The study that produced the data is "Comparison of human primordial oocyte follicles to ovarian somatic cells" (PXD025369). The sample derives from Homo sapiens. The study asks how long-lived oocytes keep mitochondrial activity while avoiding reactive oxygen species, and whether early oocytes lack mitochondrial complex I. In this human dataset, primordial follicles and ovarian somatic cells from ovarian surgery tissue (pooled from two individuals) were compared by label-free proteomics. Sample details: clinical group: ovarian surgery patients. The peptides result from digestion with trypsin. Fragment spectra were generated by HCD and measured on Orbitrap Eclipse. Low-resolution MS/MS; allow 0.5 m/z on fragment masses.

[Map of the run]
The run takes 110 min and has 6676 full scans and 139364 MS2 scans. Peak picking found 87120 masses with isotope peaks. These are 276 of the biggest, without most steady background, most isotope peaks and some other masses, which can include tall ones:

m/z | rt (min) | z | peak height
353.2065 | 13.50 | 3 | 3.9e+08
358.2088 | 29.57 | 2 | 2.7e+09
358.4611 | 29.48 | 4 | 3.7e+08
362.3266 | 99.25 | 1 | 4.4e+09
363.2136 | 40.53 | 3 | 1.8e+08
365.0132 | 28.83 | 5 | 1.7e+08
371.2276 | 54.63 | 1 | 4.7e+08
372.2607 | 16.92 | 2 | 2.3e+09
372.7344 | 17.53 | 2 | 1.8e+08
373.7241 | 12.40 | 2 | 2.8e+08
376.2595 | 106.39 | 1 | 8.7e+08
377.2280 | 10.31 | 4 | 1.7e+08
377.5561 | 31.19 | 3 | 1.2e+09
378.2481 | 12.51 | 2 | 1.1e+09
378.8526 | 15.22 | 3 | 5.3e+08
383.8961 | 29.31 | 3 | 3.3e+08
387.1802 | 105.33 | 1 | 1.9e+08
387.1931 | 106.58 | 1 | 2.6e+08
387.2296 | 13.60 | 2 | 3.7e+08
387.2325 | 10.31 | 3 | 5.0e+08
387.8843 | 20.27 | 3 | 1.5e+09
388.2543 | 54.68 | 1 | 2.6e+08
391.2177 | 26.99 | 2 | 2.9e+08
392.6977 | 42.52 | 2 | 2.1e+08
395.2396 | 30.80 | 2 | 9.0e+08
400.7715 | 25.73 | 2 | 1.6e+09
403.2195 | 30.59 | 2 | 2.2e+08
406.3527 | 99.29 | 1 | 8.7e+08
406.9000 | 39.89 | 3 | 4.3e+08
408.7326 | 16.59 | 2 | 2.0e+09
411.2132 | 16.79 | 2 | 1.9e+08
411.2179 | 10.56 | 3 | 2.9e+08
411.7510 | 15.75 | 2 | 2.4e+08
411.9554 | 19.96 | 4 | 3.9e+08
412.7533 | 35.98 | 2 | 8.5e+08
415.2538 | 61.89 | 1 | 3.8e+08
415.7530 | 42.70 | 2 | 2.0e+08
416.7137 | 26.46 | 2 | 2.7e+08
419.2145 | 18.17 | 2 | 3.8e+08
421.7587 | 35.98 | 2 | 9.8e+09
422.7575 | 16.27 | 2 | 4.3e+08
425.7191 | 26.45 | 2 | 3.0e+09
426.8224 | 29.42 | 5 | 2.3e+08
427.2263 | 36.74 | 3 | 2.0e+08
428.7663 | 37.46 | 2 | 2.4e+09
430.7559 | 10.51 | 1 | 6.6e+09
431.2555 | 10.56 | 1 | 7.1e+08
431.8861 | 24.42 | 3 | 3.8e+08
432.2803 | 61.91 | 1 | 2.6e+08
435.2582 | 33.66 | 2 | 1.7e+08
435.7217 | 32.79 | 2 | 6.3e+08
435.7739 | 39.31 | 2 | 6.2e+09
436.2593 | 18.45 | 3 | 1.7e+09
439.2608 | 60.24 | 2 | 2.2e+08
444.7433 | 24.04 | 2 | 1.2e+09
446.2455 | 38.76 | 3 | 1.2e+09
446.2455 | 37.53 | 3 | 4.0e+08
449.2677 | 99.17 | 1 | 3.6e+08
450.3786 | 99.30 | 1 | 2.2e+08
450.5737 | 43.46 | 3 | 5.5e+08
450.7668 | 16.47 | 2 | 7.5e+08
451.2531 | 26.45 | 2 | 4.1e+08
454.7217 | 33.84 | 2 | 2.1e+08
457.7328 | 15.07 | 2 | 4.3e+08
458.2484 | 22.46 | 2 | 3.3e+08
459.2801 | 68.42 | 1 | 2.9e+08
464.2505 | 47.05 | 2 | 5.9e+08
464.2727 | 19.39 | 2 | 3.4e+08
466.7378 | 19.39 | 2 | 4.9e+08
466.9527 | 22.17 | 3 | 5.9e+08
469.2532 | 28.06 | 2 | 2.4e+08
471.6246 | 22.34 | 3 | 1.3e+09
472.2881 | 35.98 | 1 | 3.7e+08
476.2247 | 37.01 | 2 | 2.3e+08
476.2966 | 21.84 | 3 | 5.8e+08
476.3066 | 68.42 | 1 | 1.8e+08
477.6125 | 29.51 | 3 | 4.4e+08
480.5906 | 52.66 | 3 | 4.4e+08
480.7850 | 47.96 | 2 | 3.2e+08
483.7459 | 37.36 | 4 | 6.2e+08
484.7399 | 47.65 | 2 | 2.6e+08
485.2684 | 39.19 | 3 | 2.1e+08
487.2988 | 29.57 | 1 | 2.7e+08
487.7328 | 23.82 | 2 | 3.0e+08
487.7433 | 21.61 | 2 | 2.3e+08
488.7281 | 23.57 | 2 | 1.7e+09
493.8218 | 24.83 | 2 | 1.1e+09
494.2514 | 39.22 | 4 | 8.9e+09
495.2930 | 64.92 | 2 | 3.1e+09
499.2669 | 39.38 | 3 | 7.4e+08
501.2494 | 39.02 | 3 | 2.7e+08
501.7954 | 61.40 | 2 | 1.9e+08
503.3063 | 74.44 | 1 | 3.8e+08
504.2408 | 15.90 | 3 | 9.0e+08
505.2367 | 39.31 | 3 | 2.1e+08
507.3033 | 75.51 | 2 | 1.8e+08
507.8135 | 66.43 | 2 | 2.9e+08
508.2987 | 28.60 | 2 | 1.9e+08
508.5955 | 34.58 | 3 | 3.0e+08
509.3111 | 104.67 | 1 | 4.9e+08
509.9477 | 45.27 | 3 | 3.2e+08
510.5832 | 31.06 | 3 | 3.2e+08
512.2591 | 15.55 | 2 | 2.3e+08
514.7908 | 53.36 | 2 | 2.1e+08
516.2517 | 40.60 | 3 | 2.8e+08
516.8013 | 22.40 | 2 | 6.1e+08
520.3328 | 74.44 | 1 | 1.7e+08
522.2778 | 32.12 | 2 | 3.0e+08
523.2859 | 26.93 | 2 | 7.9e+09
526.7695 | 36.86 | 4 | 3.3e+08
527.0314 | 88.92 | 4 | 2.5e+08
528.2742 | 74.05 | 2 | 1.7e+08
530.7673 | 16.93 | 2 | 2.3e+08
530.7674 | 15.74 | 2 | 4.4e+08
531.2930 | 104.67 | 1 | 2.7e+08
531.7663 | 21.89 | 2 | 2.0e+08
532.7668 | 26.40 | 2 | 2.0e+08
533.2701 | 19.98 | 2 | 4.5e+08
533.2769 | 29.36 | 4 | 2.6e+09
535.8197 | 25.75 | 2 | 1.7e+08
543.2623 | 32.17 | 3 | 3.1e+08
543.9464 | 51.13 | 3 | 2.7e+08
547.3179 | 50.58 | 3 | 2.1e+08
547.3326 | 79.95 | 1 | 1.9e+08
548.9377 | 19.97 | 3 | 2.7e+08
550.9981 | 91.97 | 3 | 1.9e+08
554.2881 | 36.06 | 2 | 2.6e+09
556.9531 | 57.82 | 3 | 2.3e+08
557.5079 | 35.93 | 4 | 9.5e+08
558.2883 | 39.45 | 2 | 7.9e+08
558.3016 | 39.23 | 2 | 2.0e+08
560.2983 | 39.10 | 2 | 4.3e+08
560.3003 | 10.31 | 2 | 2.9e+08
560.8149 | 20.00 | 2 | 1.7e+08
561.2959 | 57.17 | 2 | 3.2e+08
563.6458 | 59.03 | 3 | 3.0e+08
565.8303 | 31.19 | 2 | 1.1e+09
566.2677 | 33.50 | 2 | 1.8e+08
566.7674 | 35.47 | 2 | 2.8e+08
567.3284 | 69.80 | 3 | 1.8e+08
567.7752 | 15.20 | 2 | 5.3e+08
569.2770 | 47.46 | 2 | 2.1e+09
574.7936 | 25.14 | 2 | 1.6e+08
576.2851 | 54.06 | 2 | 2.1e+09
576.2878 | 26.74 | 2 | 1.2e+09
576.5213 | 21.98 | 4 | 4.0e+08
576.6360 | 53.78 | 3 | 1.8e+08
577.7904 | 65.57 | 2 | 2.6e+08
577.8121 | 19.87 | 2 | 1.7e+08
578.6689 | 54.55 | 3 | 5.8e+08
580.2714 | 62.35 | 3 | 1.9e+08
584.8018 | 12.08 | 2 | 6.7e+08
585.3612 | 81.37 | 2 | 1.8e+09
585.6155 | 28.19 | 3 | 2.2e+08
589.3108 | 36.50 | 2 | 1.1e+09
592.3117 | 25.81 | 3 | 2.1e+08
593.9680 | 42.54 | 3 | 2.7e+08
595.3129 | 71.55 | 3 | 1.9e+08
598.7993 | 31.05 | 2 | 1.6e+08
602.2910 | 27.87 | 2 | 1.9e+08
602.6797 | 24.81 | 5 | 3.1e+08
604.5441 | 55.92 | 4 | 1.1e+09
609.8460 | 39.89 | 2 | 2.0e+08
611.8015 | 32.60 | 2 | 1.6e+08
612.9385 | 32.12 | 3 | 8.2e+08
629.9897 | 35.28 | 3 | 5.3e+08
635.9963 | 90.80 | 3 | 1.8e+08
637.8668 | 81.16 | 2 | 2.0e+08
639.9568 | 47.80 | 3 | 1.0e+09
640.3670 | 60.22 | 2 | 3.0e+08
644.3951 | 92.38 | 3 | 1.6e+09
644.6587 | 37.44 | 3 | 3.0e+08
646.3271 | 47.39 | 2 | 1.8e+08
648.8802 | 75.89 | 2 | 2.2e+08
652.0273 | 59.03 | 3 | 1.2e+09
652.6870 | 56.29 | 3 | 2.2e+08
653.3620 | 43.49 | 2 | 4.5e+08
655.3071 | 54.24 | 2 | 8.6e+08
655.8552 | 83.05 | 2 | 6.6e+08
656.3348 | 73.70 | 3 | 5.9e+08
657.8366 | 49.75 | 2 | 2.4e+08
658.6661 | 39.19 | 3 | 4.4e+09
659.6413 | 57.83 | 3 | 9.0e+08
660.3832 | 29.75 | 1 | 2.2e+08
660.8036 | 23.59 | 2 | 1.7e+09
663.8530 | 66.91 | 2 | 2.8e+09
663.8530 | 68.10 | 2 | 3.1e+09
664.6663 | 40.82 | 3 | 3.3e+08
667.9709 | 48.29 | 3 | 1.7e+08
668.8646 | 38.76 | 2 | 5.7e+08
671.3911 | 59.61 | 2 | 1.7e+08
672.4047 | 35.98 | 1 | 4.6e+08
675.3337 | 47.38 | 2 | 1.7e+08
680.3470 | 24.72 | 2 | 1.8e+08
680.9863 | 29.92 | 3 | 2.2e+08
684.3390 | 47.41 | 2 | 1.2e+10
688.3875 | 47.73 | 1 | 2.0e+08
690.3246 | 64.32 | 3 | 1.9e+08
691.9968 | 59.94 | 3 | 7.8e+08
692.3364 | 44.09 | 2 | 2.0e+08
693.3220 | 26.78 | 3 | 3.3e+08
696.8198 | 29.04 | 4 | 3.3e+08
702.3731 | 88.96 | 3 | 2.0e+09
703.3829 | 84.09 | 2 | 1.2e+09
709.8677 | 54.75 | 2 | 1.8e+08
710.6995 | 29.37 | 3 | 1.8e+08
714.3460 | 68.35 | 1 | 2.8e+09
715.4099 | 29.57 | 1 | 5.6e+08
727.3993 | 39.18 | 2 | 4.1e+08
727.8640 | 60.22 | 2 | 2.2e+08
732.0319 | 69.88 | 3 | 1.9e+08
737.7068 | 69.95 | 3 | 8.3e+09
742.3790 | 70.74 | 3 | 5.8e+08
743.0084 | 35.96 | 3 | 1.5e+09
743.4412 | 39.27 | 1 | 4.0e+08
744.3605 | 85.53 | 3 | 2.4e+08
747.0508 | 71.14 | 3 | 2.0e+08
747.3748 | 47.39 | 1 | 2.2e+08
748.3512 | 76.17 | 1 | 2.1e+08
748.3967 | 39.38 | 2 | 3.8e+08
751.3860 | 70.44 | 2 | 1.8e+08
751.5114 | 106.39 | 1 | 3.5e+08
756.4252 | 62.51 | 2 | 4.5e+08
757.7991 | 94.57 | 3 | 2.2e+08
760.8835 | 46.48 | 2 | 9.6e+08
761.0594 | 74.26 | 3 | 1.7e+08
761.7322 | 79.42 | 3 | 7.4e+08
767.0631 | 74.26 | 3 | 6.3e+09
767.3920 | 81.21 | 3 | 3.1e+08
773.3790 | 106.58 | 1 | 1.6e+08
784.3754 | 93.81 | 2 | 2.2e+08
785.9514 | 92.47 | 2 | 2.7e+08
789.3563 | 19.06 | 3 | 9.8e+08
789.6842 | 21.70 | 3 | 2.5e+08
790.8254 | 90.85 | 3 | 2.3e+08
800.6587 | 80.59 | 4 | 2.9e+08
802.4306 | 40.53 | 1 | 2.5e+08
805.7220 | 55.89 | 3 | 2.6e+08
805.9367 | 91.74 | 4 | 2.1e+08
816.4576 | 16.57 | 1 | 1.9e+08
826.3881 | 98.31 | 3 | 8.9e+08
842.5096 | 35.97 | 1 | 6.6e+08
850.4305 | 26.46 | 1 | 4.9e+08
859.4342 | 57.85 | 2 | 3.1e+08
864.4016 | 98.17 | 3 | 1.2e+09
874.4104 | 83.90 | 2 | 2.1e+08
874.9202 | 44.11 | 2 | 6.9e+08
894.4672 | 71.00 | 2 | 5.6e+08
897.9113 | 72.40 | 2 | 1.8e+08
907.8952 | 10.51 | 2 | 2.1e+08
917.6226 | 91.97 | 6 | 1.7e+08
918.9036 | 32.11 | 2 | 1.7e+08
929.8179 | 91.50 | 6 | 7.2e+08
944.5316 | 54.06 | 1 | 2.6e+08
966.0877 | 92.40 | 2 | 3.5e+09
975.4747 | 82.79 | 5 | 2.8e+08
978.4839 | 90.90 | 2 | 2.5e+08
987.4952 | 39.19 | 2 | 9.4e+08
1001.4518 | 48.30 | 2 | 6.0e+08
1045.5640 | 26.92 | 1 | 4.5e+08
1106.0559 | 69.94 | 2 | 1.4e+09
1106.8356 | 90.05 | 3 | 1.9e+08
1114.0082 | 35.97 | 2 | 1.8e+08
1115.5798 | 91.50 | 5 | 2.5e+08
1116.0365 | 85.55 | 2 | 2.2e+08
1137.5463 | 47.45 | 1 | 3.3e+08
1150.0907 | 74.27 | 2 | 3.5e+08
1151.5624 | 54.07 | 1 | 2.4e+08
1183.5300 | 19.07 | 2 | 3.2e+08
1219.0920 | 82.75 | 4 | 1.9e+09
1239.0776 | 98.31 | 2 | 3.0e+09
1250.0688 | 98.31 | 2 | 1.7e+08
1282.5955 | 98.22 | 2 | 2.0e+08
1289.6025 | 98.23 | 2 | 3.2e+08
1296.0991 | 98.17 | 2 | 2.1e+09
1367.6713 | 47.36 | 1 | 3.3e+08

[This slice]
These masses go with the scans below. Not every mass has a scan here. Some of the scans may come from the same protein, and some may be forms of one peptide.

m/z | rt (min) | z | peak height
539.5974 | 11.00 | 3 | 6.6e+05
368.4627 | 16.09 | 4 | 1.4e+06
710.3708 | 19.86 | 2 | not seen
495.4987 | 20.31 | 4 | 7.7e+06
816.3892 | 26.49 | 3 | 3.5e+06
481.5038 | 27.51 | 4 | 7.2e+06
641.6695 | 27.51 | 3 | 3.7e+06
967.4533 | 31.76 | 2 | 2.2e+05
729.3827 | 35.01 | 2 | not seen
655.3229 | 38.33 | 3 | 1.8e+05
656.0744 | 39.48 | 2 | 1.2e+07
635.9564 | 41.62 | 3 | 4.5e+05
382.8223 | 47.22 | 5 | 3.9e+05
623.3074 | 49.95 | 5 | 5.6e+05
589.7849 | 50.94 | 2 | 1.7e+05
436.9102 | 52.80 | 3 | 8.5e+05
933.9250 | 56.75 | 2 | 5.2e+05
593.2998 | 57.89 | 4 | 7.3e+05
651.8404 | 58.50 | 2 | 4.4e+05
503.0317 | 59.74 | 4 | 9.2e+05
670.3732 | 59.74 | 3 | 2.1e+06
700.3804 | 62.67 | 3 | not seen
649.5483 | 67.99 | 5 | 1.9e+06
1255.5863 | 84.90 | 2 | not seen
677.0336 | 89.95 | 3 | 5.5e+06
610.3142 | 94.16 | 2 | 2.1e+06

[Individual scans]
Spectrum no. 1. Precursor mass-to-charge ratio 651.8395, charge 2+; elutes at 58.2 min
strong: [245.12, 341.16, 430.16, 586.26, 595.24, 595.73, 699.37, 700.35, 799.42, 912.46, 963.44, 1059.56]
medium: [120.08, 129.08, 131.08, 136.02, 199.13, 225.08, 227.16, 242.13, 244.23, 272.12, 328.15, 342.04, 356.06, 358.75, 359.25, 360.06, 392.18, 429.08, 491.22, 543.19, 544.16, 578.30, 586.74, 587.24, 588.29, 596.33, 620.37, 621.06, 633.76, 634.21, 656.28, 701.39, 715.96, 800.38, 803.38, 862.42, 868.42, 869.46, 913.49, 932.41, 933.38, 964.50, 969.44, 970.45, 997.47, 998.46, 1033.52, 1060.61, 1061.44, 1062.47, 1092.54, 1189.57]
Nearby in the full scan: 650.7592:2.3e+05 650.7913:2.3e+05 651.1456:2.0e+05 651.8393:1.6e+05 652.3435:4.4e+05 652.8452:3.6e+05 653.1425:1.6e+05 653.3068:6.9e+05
Ranked matches: {"IPETYPFNPPK": "99%"}
Source protein: Ubiquitin-conjugating enzyme E2 K (UBE2K, P61086)
Fragment assignments:
244.23 → y2
341.16 → y3
699.37 → y6
862.42 → y7
963.44 → y8
1092.54 → y9
1189.57 → y10
595.24 → y10²⁺
1059.56 → b9
129.08 → y1-H2O
586.26 → b5-H2O or y10-H2O²⁺
120.08 → immonium F
136.02 → immonium Y
964.50 → y8 13C
1060.61 → b9 13C

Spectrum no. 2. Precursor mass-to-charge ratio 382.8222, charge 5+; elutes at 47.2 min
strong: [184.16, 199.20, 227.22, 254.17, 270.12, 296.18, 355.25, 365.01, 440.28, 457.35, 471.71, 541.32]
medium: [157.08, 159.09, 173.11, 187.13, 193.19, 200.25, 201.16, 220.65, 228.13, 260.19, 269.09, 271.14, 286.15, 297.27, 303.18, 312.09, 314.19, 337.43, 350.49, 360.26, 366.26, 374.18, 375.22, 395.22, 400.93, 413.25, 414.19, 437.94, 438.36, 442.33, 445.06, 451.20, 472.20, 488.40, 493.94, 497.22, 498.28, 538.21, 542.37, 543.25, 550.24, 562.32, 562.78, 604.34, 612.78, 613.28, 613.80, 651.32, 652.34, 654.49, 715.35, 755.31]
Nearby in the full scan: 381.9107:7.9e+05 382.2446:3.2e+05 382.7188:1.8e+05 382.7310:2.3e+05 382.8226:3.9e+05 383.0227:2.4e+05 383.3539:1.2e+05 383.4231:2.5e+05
Ranked matches: {"LLSVEGSTLREALTHRK": "99%"}
Source protein: Unconventional myosin-Ic (MYO1C, O00159)
Fragment assignments:
303.18 → y2
440.28 → y3
220.65 → y3²⁺
541.32 → y4
654.49 → y5
612.78 → y10²⁺
227.22 → b2
314.19 → b3
413.25 → b4
199.20 → a2
286.15 → y2-NH3 or a3
562.32 → y9²⁺ or y15³⁺

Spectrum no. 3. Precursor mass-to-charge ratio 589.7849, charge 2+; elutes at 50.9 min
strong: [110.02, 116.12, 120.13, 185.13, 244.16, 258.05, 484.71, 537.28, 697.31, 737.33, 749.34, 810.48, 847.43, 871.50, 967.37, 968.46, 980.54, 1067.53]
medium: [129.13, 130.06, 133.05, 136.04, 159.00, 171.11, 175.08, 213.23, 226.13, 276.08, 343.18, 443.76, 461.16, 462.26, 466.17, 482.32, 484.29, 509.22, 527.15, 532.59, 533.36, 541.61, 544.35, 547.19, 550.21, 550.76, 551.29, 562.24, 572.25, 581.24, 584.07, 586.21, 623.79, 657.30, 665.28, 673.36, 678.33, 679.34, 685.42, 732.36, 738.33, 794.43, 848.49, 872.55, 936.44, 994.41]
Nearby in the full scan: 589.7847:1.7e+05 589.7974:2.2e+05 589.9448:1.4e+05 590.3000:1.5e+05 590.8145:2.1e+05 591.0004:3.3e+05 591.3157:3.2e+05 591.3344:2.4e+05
Ranked matches: {"DQWAAAM[+15.9949]TLR": "85%", "anything else": "15%"}
Source protein: Ubiquitin-conjugating enzyme E2 K (UBE2K, P61086)
Fragment assignments:
175.08 → y1
678.33 → y6
749.34 → y7
532.59 → y9²⁺
244.16 → b2
572.25 → b5
226.13 → b2-H2O
484.29 → b4-NH3
159.00 → immonium W

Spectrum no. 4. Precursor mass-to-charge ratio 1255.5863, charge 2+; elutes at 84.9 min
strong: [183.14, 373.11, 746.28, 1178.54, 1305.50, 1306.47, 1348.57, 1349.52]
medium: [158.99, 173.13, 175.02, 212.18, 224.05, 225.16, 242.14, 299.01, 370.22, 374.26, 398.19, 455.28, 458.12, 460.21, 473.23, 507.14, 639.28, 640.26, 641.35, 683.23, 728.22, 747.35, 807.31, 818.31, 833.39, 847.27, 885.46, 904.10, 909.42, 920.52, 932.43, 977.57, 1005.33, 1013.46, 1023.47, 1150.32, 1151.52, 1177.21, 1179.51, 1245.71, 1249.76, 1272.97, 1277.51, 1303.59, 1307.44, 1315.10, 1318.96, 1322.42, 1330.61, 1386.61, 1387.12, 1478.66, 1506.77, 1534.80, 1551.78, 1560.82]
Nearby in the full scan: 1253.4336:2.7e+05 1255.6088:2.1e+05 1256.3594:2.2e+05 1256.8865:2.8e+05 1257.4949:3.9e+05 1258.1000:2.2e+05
Ranked matches: no confident match

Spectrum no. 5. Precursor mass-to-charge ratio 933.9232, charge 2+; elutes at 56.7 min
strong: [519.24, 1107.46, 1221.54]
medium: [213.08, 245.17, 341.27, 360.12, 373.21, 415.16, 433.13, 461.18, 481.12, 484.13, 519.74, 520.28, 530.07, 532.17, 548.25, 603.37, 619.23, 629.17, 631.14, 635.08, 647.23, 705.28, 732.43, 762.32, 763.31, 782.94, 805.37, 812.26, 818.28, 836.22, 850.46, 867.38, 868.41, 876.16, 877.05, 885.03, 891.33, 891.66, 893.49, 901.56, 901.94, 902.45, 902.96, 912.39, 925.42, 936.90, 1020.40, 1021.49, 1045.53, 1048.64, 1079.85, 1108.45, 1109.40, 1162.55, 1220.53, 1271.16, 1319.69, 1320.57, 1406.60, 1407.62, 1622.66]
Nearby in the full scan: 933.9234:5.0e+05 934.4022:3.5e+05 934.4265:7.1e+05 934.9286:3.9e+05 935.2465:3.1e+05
Ranked matches: {"PM[+15.9949]DTSVLSEEGGEPFQK": "90%", "P[+15.9949]MDTSVLSEEGGEPFQK": "10%"}
Source protein: TP53-binding protein 1 (TP53BP1, Q12888)
Fragment assignments (best match):
519.24 → y4
705.28 → y6
762.32 → y7
891.33 → y8
1020.40 → y9
1107.46 → y10
1220.53 → y11
1319.69 → y12
1406.60 → y13
1622.66 → y15
245.17 → b2
360.12 → b3
461.18 → b4
548.25 → b5
647.23 → b6
1162.55 → b11
530.07 → b5-H2O
629.17 → b6-H2O
433.13 → a4
619.23 → a6
1021.49 → y9 13C
1108.45 → y10 13C
1320.57 → y12 13C
1407.62 → y13 13C

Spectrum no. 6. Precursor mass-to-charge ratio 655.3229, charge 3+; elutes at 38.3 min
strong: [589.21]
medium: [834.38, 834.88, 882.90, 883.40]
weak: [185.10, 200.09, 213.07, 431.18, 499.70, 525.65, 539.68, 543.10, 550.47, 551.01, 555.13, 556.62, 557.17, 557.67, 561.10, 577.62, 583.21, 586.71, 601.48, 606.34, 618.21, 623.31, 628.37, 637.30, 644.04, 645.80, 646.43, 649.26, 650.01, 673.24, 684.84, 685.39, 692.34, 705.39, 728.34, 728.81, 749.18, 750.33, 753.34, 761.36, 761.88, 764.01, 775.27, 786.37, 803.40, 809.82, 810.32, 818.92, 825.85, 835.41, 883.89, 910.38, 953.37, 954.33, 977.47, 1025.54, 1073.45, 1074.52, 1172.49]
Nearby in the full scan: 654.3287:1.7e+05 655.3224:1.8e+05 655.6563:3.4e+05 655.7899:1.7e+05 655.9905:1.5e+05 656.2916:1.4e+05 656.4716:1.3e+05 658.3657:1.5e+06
Ranked matches: {"GAAPPDSPVVYSDRAGYNK": "99%"}
Source protein: LIM and cysteine-rich domains protein 1 (LMCD1, Q9NZU5)
Fragment assignments:
910.38 → y8
1073.45 → y9
1172.49 → y10
684.84 → y12²⁺
728.34 → y13²⁺
834.88 → y15²⁺
556.62 → y15³⁺
883.40 → y16²⁺
589.21 → y16³⁺
200.09 → b3
1074.52 → y9 13C

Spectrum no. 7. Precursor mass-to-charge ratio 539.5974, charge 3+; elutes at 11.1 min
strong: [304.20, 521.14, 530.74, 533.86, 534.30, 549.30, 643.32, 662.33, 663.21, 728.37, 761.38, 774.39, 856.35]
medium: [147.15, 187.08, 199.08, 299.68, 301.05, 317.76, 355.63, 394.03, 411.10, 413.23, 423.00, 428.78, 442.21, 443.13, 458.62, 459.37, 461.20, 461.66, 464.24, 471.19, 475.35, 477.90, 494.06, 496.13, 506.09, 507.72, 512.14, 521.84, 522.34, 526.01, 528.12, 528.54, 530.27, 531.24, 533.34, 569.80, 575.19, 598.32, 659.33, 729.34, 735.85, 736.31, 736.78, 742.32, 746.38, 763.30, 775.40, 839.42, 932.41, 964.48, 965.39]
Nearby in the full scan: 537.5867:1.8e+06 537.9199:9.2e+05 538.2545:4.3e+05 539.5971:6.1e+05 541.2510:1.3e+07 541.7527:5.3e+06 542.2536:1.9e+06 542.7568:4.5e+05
Ranked matches: {"NDRYIVNGSHEANK": "99%"}
Source protein: Eukaryotic translation initiation factor 5 (EIF5, P55010)
Fragment assignments:
147.15 → y1
461.20 → y4
598.32 → y5
299.68 → y5²⁺
742.32 → y7
856.35 → y8
428.78 → y8²⁺
549.30 → b4
662.33 → b5
761.38 → b6
932.41 → b8
643.32 → b11²⁺
736.31 → b13²⁺
569.80 → b10-H2O²⁺
533.86 → precursor-H2O³⁺
663.21 → b5 13C

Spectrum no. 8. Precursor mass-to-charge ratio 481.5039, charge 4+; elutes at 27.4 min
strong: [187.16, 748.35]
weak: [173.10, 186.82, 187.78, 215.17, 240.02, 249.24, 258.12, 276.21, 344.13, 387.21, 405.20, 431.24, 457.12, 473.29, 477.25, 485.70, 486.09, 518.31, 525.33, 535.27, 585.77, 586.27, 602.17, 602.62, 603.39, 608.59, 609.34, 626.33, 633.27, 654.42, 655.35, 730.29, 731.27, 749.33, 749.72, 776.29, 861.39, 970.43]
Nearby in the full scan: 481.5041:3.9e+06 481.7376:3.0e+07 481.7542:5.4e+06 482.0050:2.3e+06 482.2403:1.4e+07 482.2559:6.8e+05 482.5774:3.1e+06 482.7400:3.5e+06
Ranked matches: {"VLRGVEVTVGHEQEEGGK": "99%"}
Source protein: Glutamine amidotransferase-like class 1 domain-containing protein 3, mitochondrial (GATD3, P0DPI2)
Fragment assignments:
776.29 → y7
457.12 → y8²⁺
970.43 → y9
485.70 → y9²⁺
535.27 → y10²⁺
585.77 → y11²⁺
654.42 → b6
187.16 → y2-NH3
655.35 → b6 13C

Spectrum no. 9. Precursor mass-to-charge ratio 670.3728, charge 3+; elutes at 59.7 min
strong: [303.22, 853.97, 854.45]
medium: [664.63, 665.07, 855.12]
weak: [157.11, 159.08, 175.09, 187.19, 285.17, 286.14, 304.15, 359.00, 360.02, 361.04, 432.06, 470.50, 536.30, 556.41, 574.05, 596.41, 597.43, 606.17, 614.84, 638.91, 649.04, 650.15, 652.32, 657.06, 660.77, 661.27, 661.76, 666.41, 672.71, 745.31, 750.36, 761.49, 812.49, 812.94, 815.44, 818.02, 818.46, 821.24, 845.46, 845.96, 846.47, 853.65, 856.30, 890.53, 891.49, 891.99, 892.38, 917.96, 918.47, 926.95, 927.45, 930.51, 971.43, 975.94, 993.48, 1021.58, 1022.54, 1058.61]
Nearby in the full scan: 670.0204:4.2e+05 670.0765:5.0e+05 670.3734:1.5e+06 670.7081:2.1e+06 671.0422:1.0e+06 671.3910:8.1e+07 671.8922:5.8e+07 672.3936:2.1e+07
Ranked matches: {"RASAPLPGLSAPGRLFDQR": "99%"}
Source protein: Heat shock protein beta-6 (HSPB6, O14558)
Fragment assignments:
175.09 → y1
303.22 → y2
812.49 → y15²⁺
596.41 → b6
750.36 → b8
1021.58 → b11
666.41 → b14²⁺
854.45 → b17²⁺
664.63 → precursor-H2O³⁺
597.43 → b6 13C
1022.54 → b11 13C

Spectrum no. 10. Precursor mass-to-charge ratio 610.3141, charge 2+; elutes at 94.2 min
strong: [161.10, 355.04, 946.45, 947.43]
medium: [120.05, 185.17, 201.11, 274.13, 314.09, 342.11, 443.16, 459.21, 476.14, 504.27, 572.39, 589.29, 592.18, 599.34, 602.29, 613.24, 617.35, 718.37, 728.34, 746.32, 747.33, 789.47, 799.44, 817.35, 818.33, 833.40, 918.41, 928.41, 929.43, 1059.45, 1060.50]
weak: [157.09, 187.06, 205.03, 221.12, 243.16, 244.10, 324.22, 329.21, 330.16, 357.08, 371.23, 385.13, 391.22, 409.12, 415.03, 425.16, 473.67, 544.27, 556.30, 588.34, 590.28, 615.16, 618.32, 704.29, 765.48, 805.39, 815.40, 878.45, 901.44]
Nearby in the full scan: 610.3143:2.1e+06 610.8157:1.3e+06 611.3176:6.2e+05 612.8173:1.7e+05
Ranked matches: {"FGEGLLEAELAA": "99%"}
Source protein: Heat shock protein beta-6 (HSPB6, O14558)
Fragment assignments:
161.10 → y2
274.13 → y3
205.03 → b2
391.22 → b4
504.27 → b5
617.35 → b6
746.32 → b7
817.35 → b8
946.45 → b9
1059.45 → b10
187.06 → b2-H2O
599.34 → b6-H2O
728.34 → b7-H2O
799.44 → b8-H2O
928.41 → b9-H2O
589.29 → a6
718.37 → a7
918.41 → a9
618.32 → b6 13C
747.33 → b7 13C
818.33 → b8 13C
929.43 → b9-H2O 13C
947.43 → b9 13C
1060.50 → b10 13C

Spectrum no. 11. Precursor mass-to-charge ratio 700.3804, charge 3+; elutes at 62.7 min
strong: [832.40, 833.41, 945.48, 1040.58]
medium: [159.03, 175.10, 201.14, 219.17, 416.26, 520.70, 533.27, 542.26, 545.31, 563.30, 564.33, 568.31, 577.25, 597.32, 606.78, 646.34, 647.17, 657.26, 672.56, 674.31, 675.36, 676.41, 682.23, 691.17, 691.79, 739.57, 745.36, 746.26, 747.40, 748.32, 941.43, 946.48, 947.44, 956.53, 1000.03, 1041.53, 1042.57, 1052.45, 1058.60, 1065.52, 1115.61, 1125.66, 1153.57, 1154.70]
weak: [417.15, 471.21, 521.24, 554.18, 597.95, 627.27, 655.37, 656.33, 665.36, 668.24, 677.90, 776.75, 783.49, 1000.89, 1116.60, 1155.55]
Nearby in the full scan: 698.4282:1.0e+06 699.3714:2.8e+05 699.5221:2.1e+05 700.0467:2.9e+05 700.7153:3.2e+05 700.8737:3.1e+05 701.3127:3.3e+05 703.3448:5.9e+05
Ranked matches: {"VSAQRLQEAGILSAEELQR with an M+1 precursor": "99%"}
Source protein: Plectin (PLEC, Q15149)
Fragment assignments:
175.10 → y1
416.26 → y3
545.31 → y4
674.31 → y5
745.36 → y6
832.40 → y7
945.48 → y8
1058.60 → y9
1115.61 → y10
956.53 → y17²⁺
1000.03 → y18²⁺
542.26 → b5
655.37 → b6
783.49 → b7
1040.58 → b10
1153.57 → b11
577.25 → b11²⁺
656.33 → y5-H2O
657.26 → y5-NH3
568.31 → b11-H2O²⁺
159.03 → a2
520.70 → b10²⁺ or y9-H2O²⁺
675.36 → y5 13C
746.26 → y6 13C
833.41 → y7 13C
946.48 → y8 13C
1041.53 → b10 13C
1116.60 → y10 13C
1154.70 → b11 13C

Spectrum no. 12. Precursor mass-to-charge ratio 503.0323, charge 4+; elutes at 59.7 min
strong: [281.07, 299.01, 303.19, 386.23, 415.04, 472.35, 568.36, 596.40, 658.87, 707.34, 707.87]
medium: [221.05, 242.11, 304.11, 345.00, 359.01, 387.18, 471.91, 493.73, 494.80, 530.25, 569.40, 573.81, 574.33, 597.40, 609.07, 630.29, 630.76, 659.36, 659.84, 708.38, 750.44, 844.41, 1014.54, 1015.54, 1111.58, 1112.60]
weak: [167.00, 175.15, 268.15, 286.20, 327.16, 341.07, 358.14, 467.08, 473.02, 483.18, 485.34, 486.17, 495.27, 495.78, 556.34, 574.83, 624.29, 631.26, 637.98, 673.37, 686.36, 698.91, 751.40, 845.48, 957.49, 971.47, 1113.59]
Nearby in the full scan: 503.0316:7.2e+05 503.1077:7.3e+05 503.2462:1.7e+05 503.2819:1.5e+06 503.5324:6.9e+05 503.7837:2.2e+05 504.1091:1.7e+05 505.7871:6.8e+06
Same neutral mass as scan 9, in a different charge state and at about the same time. The peaks in common include scan 9's b6, b8, y1 and y2.
Ranked matches: {"RASAPLPGLSAPGRLFDQR": "99%"}
Source protein: Heat shock protein beta-6 (HSPB6, O14558)
Fragment assignments:
175.15 → y1
303.19 → y2
494.80 → y8²⁺
530.25 → y9²⁺
573.81 → y10²⁺
630.29 → y11²⁺
658.87 → y12²⁺
707.34 → y13²⁺
472.35 → y13³⁺
386.23 → b4
483.18 → b5
242.11 → b5²⁺
596.40 → b6
299.01 → b6²⁺
750.44 → b8
286.20 → y2-NH3
971.47 → y8-NH3
358.14 → a4
387.18 → b4 13C
597.40 → b6 13C
751.40 → b8 13C

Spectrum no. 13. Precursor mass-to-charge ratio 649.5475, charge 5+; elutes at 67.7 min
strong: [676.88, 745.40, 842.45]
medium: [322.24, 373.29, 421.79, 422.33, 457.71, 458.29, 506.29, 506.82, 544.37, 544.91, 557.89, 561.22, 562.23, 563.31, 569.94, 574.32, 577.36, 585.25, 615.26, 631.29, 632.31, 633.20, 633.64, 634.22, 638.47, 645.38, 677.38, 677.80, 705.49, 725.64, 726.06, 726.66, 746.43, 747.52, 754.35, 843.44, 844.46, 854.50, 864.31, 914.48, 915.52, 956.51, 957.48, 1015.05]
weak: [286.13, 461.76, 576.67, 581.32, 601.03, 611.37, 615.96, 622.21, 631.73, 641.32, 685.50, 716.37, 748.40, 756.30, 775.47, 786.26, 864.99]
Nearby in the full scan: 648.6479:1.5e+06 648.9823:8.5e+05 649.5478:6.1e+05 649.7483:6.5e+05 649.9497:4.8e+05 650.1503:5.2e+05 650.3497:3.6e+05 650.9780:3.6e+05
Ranked matches: {"ALHPREPLPPIQQHIWNM[+15.9949]LNPPAEVTTK": "90%"}
Source protein: X-ray repair cross-complementing protein 5 (XRCC5, P13010)
Fragment assignments:
577.36 → y5
745.40 → y7
842.45 → y8
421.79 → y8²⁺
956.51 → y9
632.31 → y16³⁺
322.24 → b3
914.48 → b8
457.71 → b8²⁺
506.29 → b9²⁺
611.37 → b11²⁺
676.88 → b17³⁺
726.06 → b18³⁺
631.29 → y6-NH3
746.43 → y7 13C
843.44 → y8 13C
915.52 → b8 13C

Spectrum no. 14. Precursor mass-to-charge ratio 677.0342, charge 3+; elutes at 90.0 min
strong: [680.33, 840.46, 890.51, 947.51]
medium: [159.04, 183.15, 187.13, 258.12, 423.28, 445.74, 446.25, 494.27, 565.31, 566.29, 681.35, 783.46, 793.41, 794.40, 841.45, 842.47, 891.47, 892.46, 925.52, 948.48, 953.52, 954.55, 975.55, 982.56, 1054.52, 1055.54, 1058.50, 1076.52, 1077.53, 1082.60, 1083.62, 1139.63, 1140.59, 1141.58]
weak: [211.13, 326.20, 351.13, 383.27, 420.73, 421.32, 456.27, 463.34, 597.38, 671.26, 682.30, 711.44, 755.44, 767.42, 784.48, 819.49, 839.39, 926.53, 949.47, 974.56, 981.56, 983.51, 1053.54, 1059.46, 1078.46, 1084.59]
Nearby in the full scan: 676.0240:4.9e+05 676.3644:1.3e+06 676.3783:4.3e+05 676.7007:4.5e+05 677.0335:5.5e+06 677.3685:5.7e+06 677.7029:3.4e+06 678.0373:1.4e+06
Ranked matches: {"LIRDVWGIEGPIDAAFTR": "99%"}
Source protein: Vitronectin (VTN, P04004)
Fragment assignments:
423.28 → y3
494.27 → y4
565.31 → y5
680.33 → y6
793.41 → y7
890.51 → y8
445.74 → y8²⁺
947.51 → y9
1076.52 → y10
383.27 → b3
597.38 → b5
783.46 → b6
840.46 → b7
420.73 → b7²⁺
953.52 → b8
1082.60 → b9
1139.63 → b10
258.12 → y2-H2O
1058.50 → y10-H2O
755.44 → a6
925.52 → a8
671.26 → precursor-H2O³⁺
159.04 → immonium W
566.29 → y5 13C
681.35 → y6 13C
784.48 → b6 13C
794.40 → y7 13C
841.45 → b7 13C
891.47 → y8 13C
948.48 → y9 13C
954.55 → b8 13C
1077.53 → y10 13C
1083.62 → b9 13C
1140.59 → b10 13C

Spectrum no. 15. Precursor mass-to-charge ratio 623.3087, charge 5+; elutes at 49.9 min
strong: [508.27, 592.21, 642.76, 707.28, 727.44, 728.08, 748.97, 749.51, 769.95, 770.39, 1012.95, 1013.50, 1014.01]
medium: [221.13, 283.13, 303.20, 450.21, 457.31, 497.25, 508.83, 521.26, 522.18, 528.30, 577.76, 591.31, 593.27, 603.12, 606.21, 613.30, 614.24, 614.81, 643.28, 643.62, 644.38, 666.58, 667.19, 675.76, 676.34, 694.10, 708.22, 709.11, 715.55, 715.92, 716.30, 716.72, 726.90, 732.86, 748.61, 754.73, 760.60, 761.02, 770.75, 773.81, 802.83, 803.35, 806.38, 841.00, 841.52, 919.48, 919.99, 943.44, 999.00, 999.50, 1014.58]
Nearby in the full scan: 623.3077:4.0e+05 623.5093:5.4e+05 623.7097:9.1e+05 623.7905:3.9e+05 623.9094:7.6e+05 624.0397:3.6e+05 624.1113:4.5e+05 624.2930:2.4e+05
Ranked matches: {"TSAGTRQPQFISRDWHGVPGQVDAAM[+15.9949]AGR": "99%"}
Source protein: Vitronectin (VTN, P04004)
Fragment assignments:
303.20 → y3
450.21 → y4
521.26 → y5
592.21 → y6
707.28 → y7
806.38 → y8
919.99 → y17²⁺
715.92 → b13²⁺
773.81 → b14²⁺
1013.50 → b18²⁺
675.76 → b18³⁺
769.95 → b21³⁺
642.76 → y18³⁺ or b17³⁺
593.27 → y6 13C
708.22 → y7 13C

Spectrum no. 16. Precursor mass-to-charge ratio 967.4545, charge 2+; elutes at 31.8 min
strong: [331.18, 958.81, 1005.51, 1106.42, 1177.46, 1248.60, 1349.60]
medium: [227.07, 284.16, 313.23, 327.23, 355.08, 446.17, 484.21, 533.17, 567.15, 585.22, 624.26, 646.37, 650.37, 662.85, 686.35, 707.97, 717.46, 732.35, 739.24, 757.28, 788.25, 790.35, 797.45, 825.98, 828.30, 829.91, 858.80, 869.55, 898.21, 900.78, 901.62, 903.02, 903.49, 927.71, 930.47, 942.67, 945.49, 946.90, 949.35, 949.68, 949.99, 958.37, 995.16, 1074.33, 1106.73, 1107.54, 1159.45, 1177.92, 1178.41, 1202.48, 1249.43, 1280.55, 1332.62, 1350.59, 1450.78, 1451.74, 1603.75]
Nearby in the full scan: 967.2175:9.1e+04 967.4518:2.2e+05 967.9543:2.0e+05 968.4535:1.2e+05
Ranked matches: {"PEGAETTAATTNGSLSDPSK": "99%"}
Source protein: LIM and cysteine-rich domains protein 1 (LMCD1, Q9NZU5)
Fragment assignments:
331.18 → y3
446.17 → y4
533.17 → y5
646.37 → y6
790.35 → y8
1005.51 → y10
1106.42 → y11
1177.46 → y12
1248.60 → y13
1349.60 → y14
1450.78 → y15
825.98 → y17²⁺
227.07 → b2
284.16 → b3
355.08 → b4
484.21 → b5
585.22 → b6
686.35 → b7
757.28 → b8
828.30 → b9
1603.75 → b17
313.23 → y3-H2O
1159.45 → y12-H2O
1332.62 → y14-NH3
567.15 → b6-H2O
739.24 → b8-H2O
327.23 → a4
958.81 → precursor-H2O²⁺
1249.43 → y13 13C
1350.59 → y14 13C
1451.74 → y15 13C

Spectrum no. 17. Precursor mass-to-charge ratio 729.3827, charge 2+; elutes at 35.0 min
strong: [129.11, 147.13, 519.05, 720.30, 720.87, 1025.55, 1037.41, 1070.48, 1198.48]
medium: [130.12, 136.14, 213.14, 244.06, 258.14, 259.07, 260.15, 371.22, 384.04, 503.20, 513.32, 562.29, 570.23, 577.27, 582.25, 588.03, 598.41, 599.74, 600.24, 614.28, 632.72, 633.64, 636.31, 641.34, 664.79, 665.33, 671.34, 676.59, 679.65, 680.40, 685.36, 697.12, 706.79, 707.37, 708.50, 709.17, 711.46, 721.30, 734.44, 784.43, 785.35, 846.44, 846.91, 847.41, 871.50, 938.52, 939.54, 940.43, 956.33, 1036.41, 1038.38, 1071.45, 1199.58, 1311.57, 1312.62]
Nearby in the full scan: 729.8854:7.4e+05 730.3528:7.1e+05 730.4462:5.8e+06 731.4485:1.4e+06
Ranked matches: {"EELERQAVDQIK": "99%"}
Source protein: Ezrin (EZR, P15311)
Fragment assignments:
147.13 → y1
260.15 → y2
503.20 → y4
1199.58 → y10
665.33 → y11²⁺
259.07 → b2
1070.48 → b9
1198.48 → b10
1311.57 → b11
129.11 → y1-H2O
371.22 → y3-NH3
600.24 → y10²⁺ or b10²⁺
720.30 → precursor-H2O²⁺
1071.45 → b9 13C
1312.62 → b11 13C

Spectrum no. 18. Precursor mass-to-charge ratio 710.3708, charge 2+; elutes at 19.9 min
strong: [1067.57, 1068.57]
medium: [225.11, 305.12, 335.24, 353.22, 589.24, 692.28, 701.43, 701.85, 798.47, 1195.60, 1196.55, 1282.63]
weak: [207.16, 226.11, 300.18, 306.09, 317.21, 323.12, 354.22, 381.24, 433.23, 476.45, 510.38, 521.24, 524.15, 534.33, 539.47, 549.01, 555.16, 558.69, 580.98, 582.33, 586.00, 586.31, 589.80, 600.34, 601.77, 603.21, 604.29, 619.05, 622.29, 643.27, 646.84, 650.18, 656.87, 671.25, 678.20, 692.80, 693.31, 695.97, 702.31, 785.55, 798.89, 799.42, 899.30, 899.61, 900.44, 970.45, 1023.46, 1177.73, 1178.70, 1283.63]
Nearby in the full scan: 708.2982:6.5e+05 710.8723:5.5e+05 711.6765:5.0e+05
Ranked matches: {"HSQPATPTPLQSR": "99%"}
Source protein: PDZ and LIM domain protein 7 (PDLIM7, Q9NR12)
Fragment assignments:
600.34 → y5
798.47 → y7
970.45 → y9
1067.57 → y10
534.33 → y10²⁺
1195.60 → y11
1282.63 → y12
225.11 → b2
353.22 → b3
521.24 → b5
622.29 → b6
582.33 → y5-H2O
1178.70 → y11-NH3
589.24 → y11-H2O²⁺
207.16 → b2-H2O
335.24 → b3-H2O
433.23 → b4-NH3
604.29 → b6-H2O
354.22 → b3 13C
1068.57 → y10 13C
1196.55 → y11 13C
1283.63 → y12 13C

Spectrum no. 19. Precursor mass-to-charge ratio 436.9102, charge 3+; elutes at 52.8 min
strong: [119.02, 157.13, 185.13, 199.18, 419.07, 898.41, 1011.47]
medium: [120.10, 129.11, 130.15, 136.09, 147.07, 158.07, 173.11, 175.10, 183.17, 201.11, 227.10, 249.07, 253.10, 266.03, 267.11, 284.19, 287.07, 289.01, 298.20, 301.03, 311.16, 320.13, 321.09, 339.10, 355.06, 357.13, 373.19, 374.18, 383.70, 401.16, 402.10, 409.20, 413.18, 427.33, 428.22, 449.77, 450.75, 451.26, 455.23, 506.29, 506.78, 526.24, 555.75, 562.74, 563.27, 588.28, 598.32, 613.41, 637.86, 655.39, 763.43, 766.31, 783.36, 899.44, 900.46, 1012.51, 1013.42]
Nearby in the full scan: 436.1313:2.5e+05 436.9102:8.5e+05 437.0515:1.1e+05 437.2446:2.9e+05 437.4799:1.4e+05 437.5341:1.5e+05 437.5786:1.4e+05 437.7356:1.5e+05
Ranked matches: {"LAILDQELEHK": "99%"}
Source protein: TP53-binding protein 1 (TP53BP1, Q12888)
Fragment assignments:
147.07 → y1
284.19 → y2
413.18 → y3
655.39 → y5
898.41 → y7
449.77 → y7²⁺
1011.47 → y8
506.29 → y8²⁺
562.74 → y9²⁺
598.32 → y10²⁺
185.13 → b2
298.20 → b3
129.11 → y1-H2O
157.13 → a2
526.24 → y4 or b5
783.36 → y6 or b7
899.44 → y7 13C
1012.51 → y8 13C

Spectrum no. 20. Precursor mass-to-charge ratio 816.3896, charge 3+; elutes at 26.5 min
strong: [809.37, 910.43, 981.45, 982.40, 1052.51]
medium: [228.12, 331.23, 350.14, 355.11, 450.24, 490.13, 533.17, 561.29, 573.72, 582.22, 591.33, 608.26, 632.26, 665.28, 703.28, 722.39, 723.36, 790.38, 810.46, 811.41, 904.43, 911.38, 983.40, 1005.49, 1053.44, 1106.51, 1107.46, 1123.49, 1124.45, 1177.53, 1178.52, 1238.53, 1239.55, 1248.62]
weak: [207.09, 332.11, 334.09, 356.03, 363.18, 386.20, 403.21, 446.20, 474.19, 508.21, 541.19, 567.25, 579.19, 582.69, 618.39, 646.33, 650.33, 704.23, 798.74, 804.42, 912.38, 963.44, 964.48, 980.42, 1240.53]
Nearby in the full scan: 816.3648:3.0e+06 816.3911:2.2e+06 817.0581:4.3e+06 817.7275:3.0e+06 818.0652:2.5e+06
Against scan 16, this peptide measures about 513.25 Da heavier. Recurring here: that scan's y4, y5, y6, y8, y10, y11, y12 and y13.
Ranked matches: {"QQEKPEGAETTAATTNGSLSDPSK": "99%"}
Source protein: LIM and cysteine-rich domains protein 1 (LMCD1, Q9NZU5)
Fragment assignments:
331.23 → y3
446.20 → y4
533.17 → y5
646.33 → y6
790.38 → y8
904.43 → y9
1005.49 → y10
1106.51 → y11
1177.53 → y12
1248.62 → y13
386.20 → b3
980.42 → b9-NH3
1178.52 → y12 13C

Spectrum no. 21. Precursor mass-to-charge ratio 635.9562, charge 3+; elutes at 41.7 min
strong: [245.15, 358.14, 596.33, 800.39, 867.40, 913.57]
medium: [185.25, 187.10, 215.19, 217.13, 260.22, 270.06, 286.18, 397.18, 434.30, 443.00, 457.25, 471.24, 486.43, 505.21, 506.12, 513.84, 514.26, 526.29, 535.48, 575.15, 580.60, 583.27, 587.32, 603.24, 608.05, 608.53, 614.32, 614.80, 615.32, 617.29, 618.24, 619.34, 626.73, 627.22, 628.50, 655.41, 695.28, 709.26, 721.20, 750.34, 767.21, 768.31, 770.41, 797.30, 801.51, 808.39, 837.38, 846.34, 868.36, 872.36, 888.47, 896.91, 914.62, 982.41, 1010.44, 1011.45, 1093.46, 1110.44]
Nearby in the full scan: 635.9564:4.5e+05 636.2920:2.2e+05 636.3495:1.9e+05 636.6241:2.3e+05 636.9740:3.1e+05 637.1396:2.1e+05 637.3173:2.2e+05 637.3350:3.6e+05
Ranked matches: {"LTGTEFM[+15.9949]QDPDEEHLK": "99%"}
Source protein: PDZ and LIM domain protein 7 (PDLIM7, Q9NR12)
Fragment assignments:
260.22 → y2
397.18 → y3
526.29 → y4
655.41 → y5
770.41 → y6
867.40 → y7
434.30 → y7²⁺
982.41 → y8
1110.44 → y9
767.21 → y12²⁺
846.34 → y14²⁺
896.91 → y15²⁺
215.19 → b2
626.73 → b11²⁺
1093.46 → y9-NH3
617.29 → b11-H2O²⁺
187.10 → a2
768.31 → a7
868.36 → y7 13C

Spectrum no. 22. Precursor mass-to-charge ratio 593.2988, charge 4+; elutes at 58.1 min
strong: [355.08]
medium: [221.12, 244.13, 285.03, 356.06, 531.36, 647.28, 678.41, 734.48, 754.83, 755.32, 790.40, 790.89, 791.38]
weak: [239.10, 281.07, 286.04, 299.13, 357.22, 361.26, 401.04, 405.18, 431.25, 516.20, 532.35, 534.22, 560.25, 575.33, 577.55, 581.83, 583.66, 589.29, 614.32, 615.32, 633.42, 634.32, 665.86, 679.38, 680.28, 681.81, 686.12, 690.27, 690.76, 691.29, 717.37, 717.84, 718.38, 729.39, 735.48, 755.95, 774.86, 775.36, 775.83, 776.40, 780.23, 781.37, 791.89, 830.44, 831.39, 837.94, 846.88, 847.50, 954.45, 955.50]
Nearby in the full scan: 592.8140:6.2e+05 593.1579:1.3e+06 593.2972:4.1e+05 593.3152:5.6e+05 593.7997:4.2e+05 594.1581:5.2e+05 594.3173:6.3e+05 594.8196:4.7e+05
Ranked matches: {"RELSENTPHLSDEALM[+15.9949]GLSVR": "99%"}
Source protein: Transcription factor MafF (MAFF, Q9ULX9)
Fragment assignments:
361.26 → y3
531.36 → y5
678.41 → y6
244.13 → b4²⁺
729.39 → b6
830.44 → b7
754.83 → b13²⁺
790.40 → b14²⁺
532.35 → y5 13C
679.38 → y6 13C

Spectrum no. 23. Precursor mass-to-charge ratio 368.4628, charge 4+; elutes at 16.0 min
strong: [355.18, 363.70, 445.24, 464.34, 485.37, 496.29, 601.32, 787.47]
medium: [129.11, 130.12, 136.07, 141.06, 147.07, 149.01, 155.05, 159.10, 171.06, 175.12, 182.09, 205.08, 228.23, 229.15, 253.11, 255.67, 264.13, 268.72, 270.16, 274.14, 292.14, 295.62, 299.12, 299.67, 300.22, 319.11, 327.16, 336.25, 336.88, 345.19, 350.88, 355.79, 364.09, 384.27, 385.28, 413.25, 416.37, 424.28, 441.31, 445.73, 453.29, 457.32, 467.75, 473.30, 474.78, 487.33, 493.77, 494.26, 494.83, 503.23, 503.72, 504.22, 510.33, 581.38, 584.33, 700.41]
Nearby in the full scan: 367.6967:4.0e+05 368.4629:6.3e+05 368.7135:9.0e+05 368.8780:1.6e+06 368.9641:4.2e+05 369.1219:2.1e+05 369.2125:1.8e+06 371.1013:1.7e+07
Ranked matches: {"LRNTPYQAPVRR": "99%"}
Source protein: Nuclear pore complex protein Nup153 (NUP153, P49790)
Fragment assignments:
175.12 → y1
363.70 → y6²⁺
445.24 → y7²⁺
493.77 → y8²⁺
601.32 → y10²⁺
270.16 → b2
384.27 → b3
485.37 → b4
413.25 → y3-NH3
510.33 → y4-NH3
581.38 → y5-NH3
136.07 → immonium Y

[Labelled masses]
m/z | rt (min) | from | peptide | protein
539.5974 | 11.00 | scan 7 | NDRYIVNGSHEANK | EIF5
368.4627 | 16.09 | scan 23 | LRNTPYQAPVRR | NUP153
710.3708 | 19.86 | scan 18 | HSQPATPTPLQSR | PDLIM7
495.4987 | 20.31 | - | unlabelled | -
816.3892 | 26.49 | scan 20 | QQEKPEGAETTAATTNGSLSDPSK | LMCD1
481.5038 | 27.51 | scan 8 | VLRGVEVTVGHEQEEGGK | GATD3
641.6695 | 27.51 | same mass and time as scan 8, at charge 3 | VLRGVEVTVGHEQEEGGK | GATD3
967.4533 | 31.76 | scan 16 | PEGAETTAATTNGSLSDPSK | LMCD1
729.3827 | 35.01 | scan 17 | EELERQAVDQIK | EZR
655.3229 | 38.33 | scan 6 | GAAPPDSPVVYSDRAGYNK | LMCD1
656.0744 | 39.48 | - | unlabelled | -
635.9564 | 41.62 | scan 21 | LTGTEFM[+15.9949]QDPDEEHLK | PDLIM7
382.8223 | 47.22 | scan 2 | LLSVEGSTLREALTHRK | MYO1C
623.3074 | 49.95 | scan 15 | TSAGTRQPQFISRDWHGVPGQVDAAM[+15.9949]AGR | VTN
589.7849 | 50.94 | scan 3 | DQWAAAM[+15.9949]TLR | UBE2K
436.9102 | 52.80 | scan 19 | LAILDQELEHK | TP53BP1
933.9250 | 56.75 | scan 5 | PM[+15.9949]DTSVLSEEGGEPFQK (site uncertain) | TP53BP1
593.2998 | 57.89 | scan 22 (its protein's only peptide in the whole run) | RELSENTPHLSDEALM[+15.9949]GLSVR | MAFF (rests on one peptide)
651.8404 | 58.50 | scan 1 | IPETYPFNPPK | UBE2K
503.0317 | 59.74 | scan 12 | RASAPLPGLSAPGRLFDQR | HSPB6
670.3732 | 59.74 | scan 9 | RASAPLPGLSAPGRLFDQR | HSPB6
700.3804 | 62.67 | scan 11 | VSAQRLQEAGILSAEELQR with an M+1 precursor | PLEC
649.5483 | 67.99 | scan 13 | ALHPREPLPPIQQHIWNM[+15.9949]LNPPAEVTTK | XRCC5
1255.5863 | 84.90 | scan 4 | unlabelled | -
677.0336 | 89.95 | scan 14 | LIRDVWGIEGPIDAAFTR | VTN
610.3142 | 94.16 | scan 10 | FGEGLLEAELAA | HSPB6

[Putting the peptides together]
- Scans 1 and 3: 2 peptides of Ubiquitin-conjugating enzyme E2 K (UBE2K, P61086). These scans cover residues 62-72 and 98-107 of its 200 residues.
- Scans 5 and 19: 2 peptides of TP53-binding protein 1 (TP53BP1, Q12888). These scans cover residues 391-407 and 731-741 of its 1972 residues.
- Scans 6, 16 and 20: 3 peptides of LIM and cysteine-rich domains protein 1 (LMCD1, Q9NZU5). These scans cover residues 214-237 and 248-266 of its 365 residues.
- Scans 9, 10 and 12: 2 peptides of Heat shock protein beta-6 (HSPB6, O14558). These scans cover residues 14-44 of its 160 residues.
- Scans 14 and 15: 2 peptides of Vitronectin (VTN, P04004). These scans cover residues 195-212 and 325-353 of its 478 residues.
- Scans 18 and 21: 2 peptides of PDZ and LIM domain protein 7 (PDLIM7, Q9NR12). These scans cover residues 173-188 and 246-258 of its 457 residues.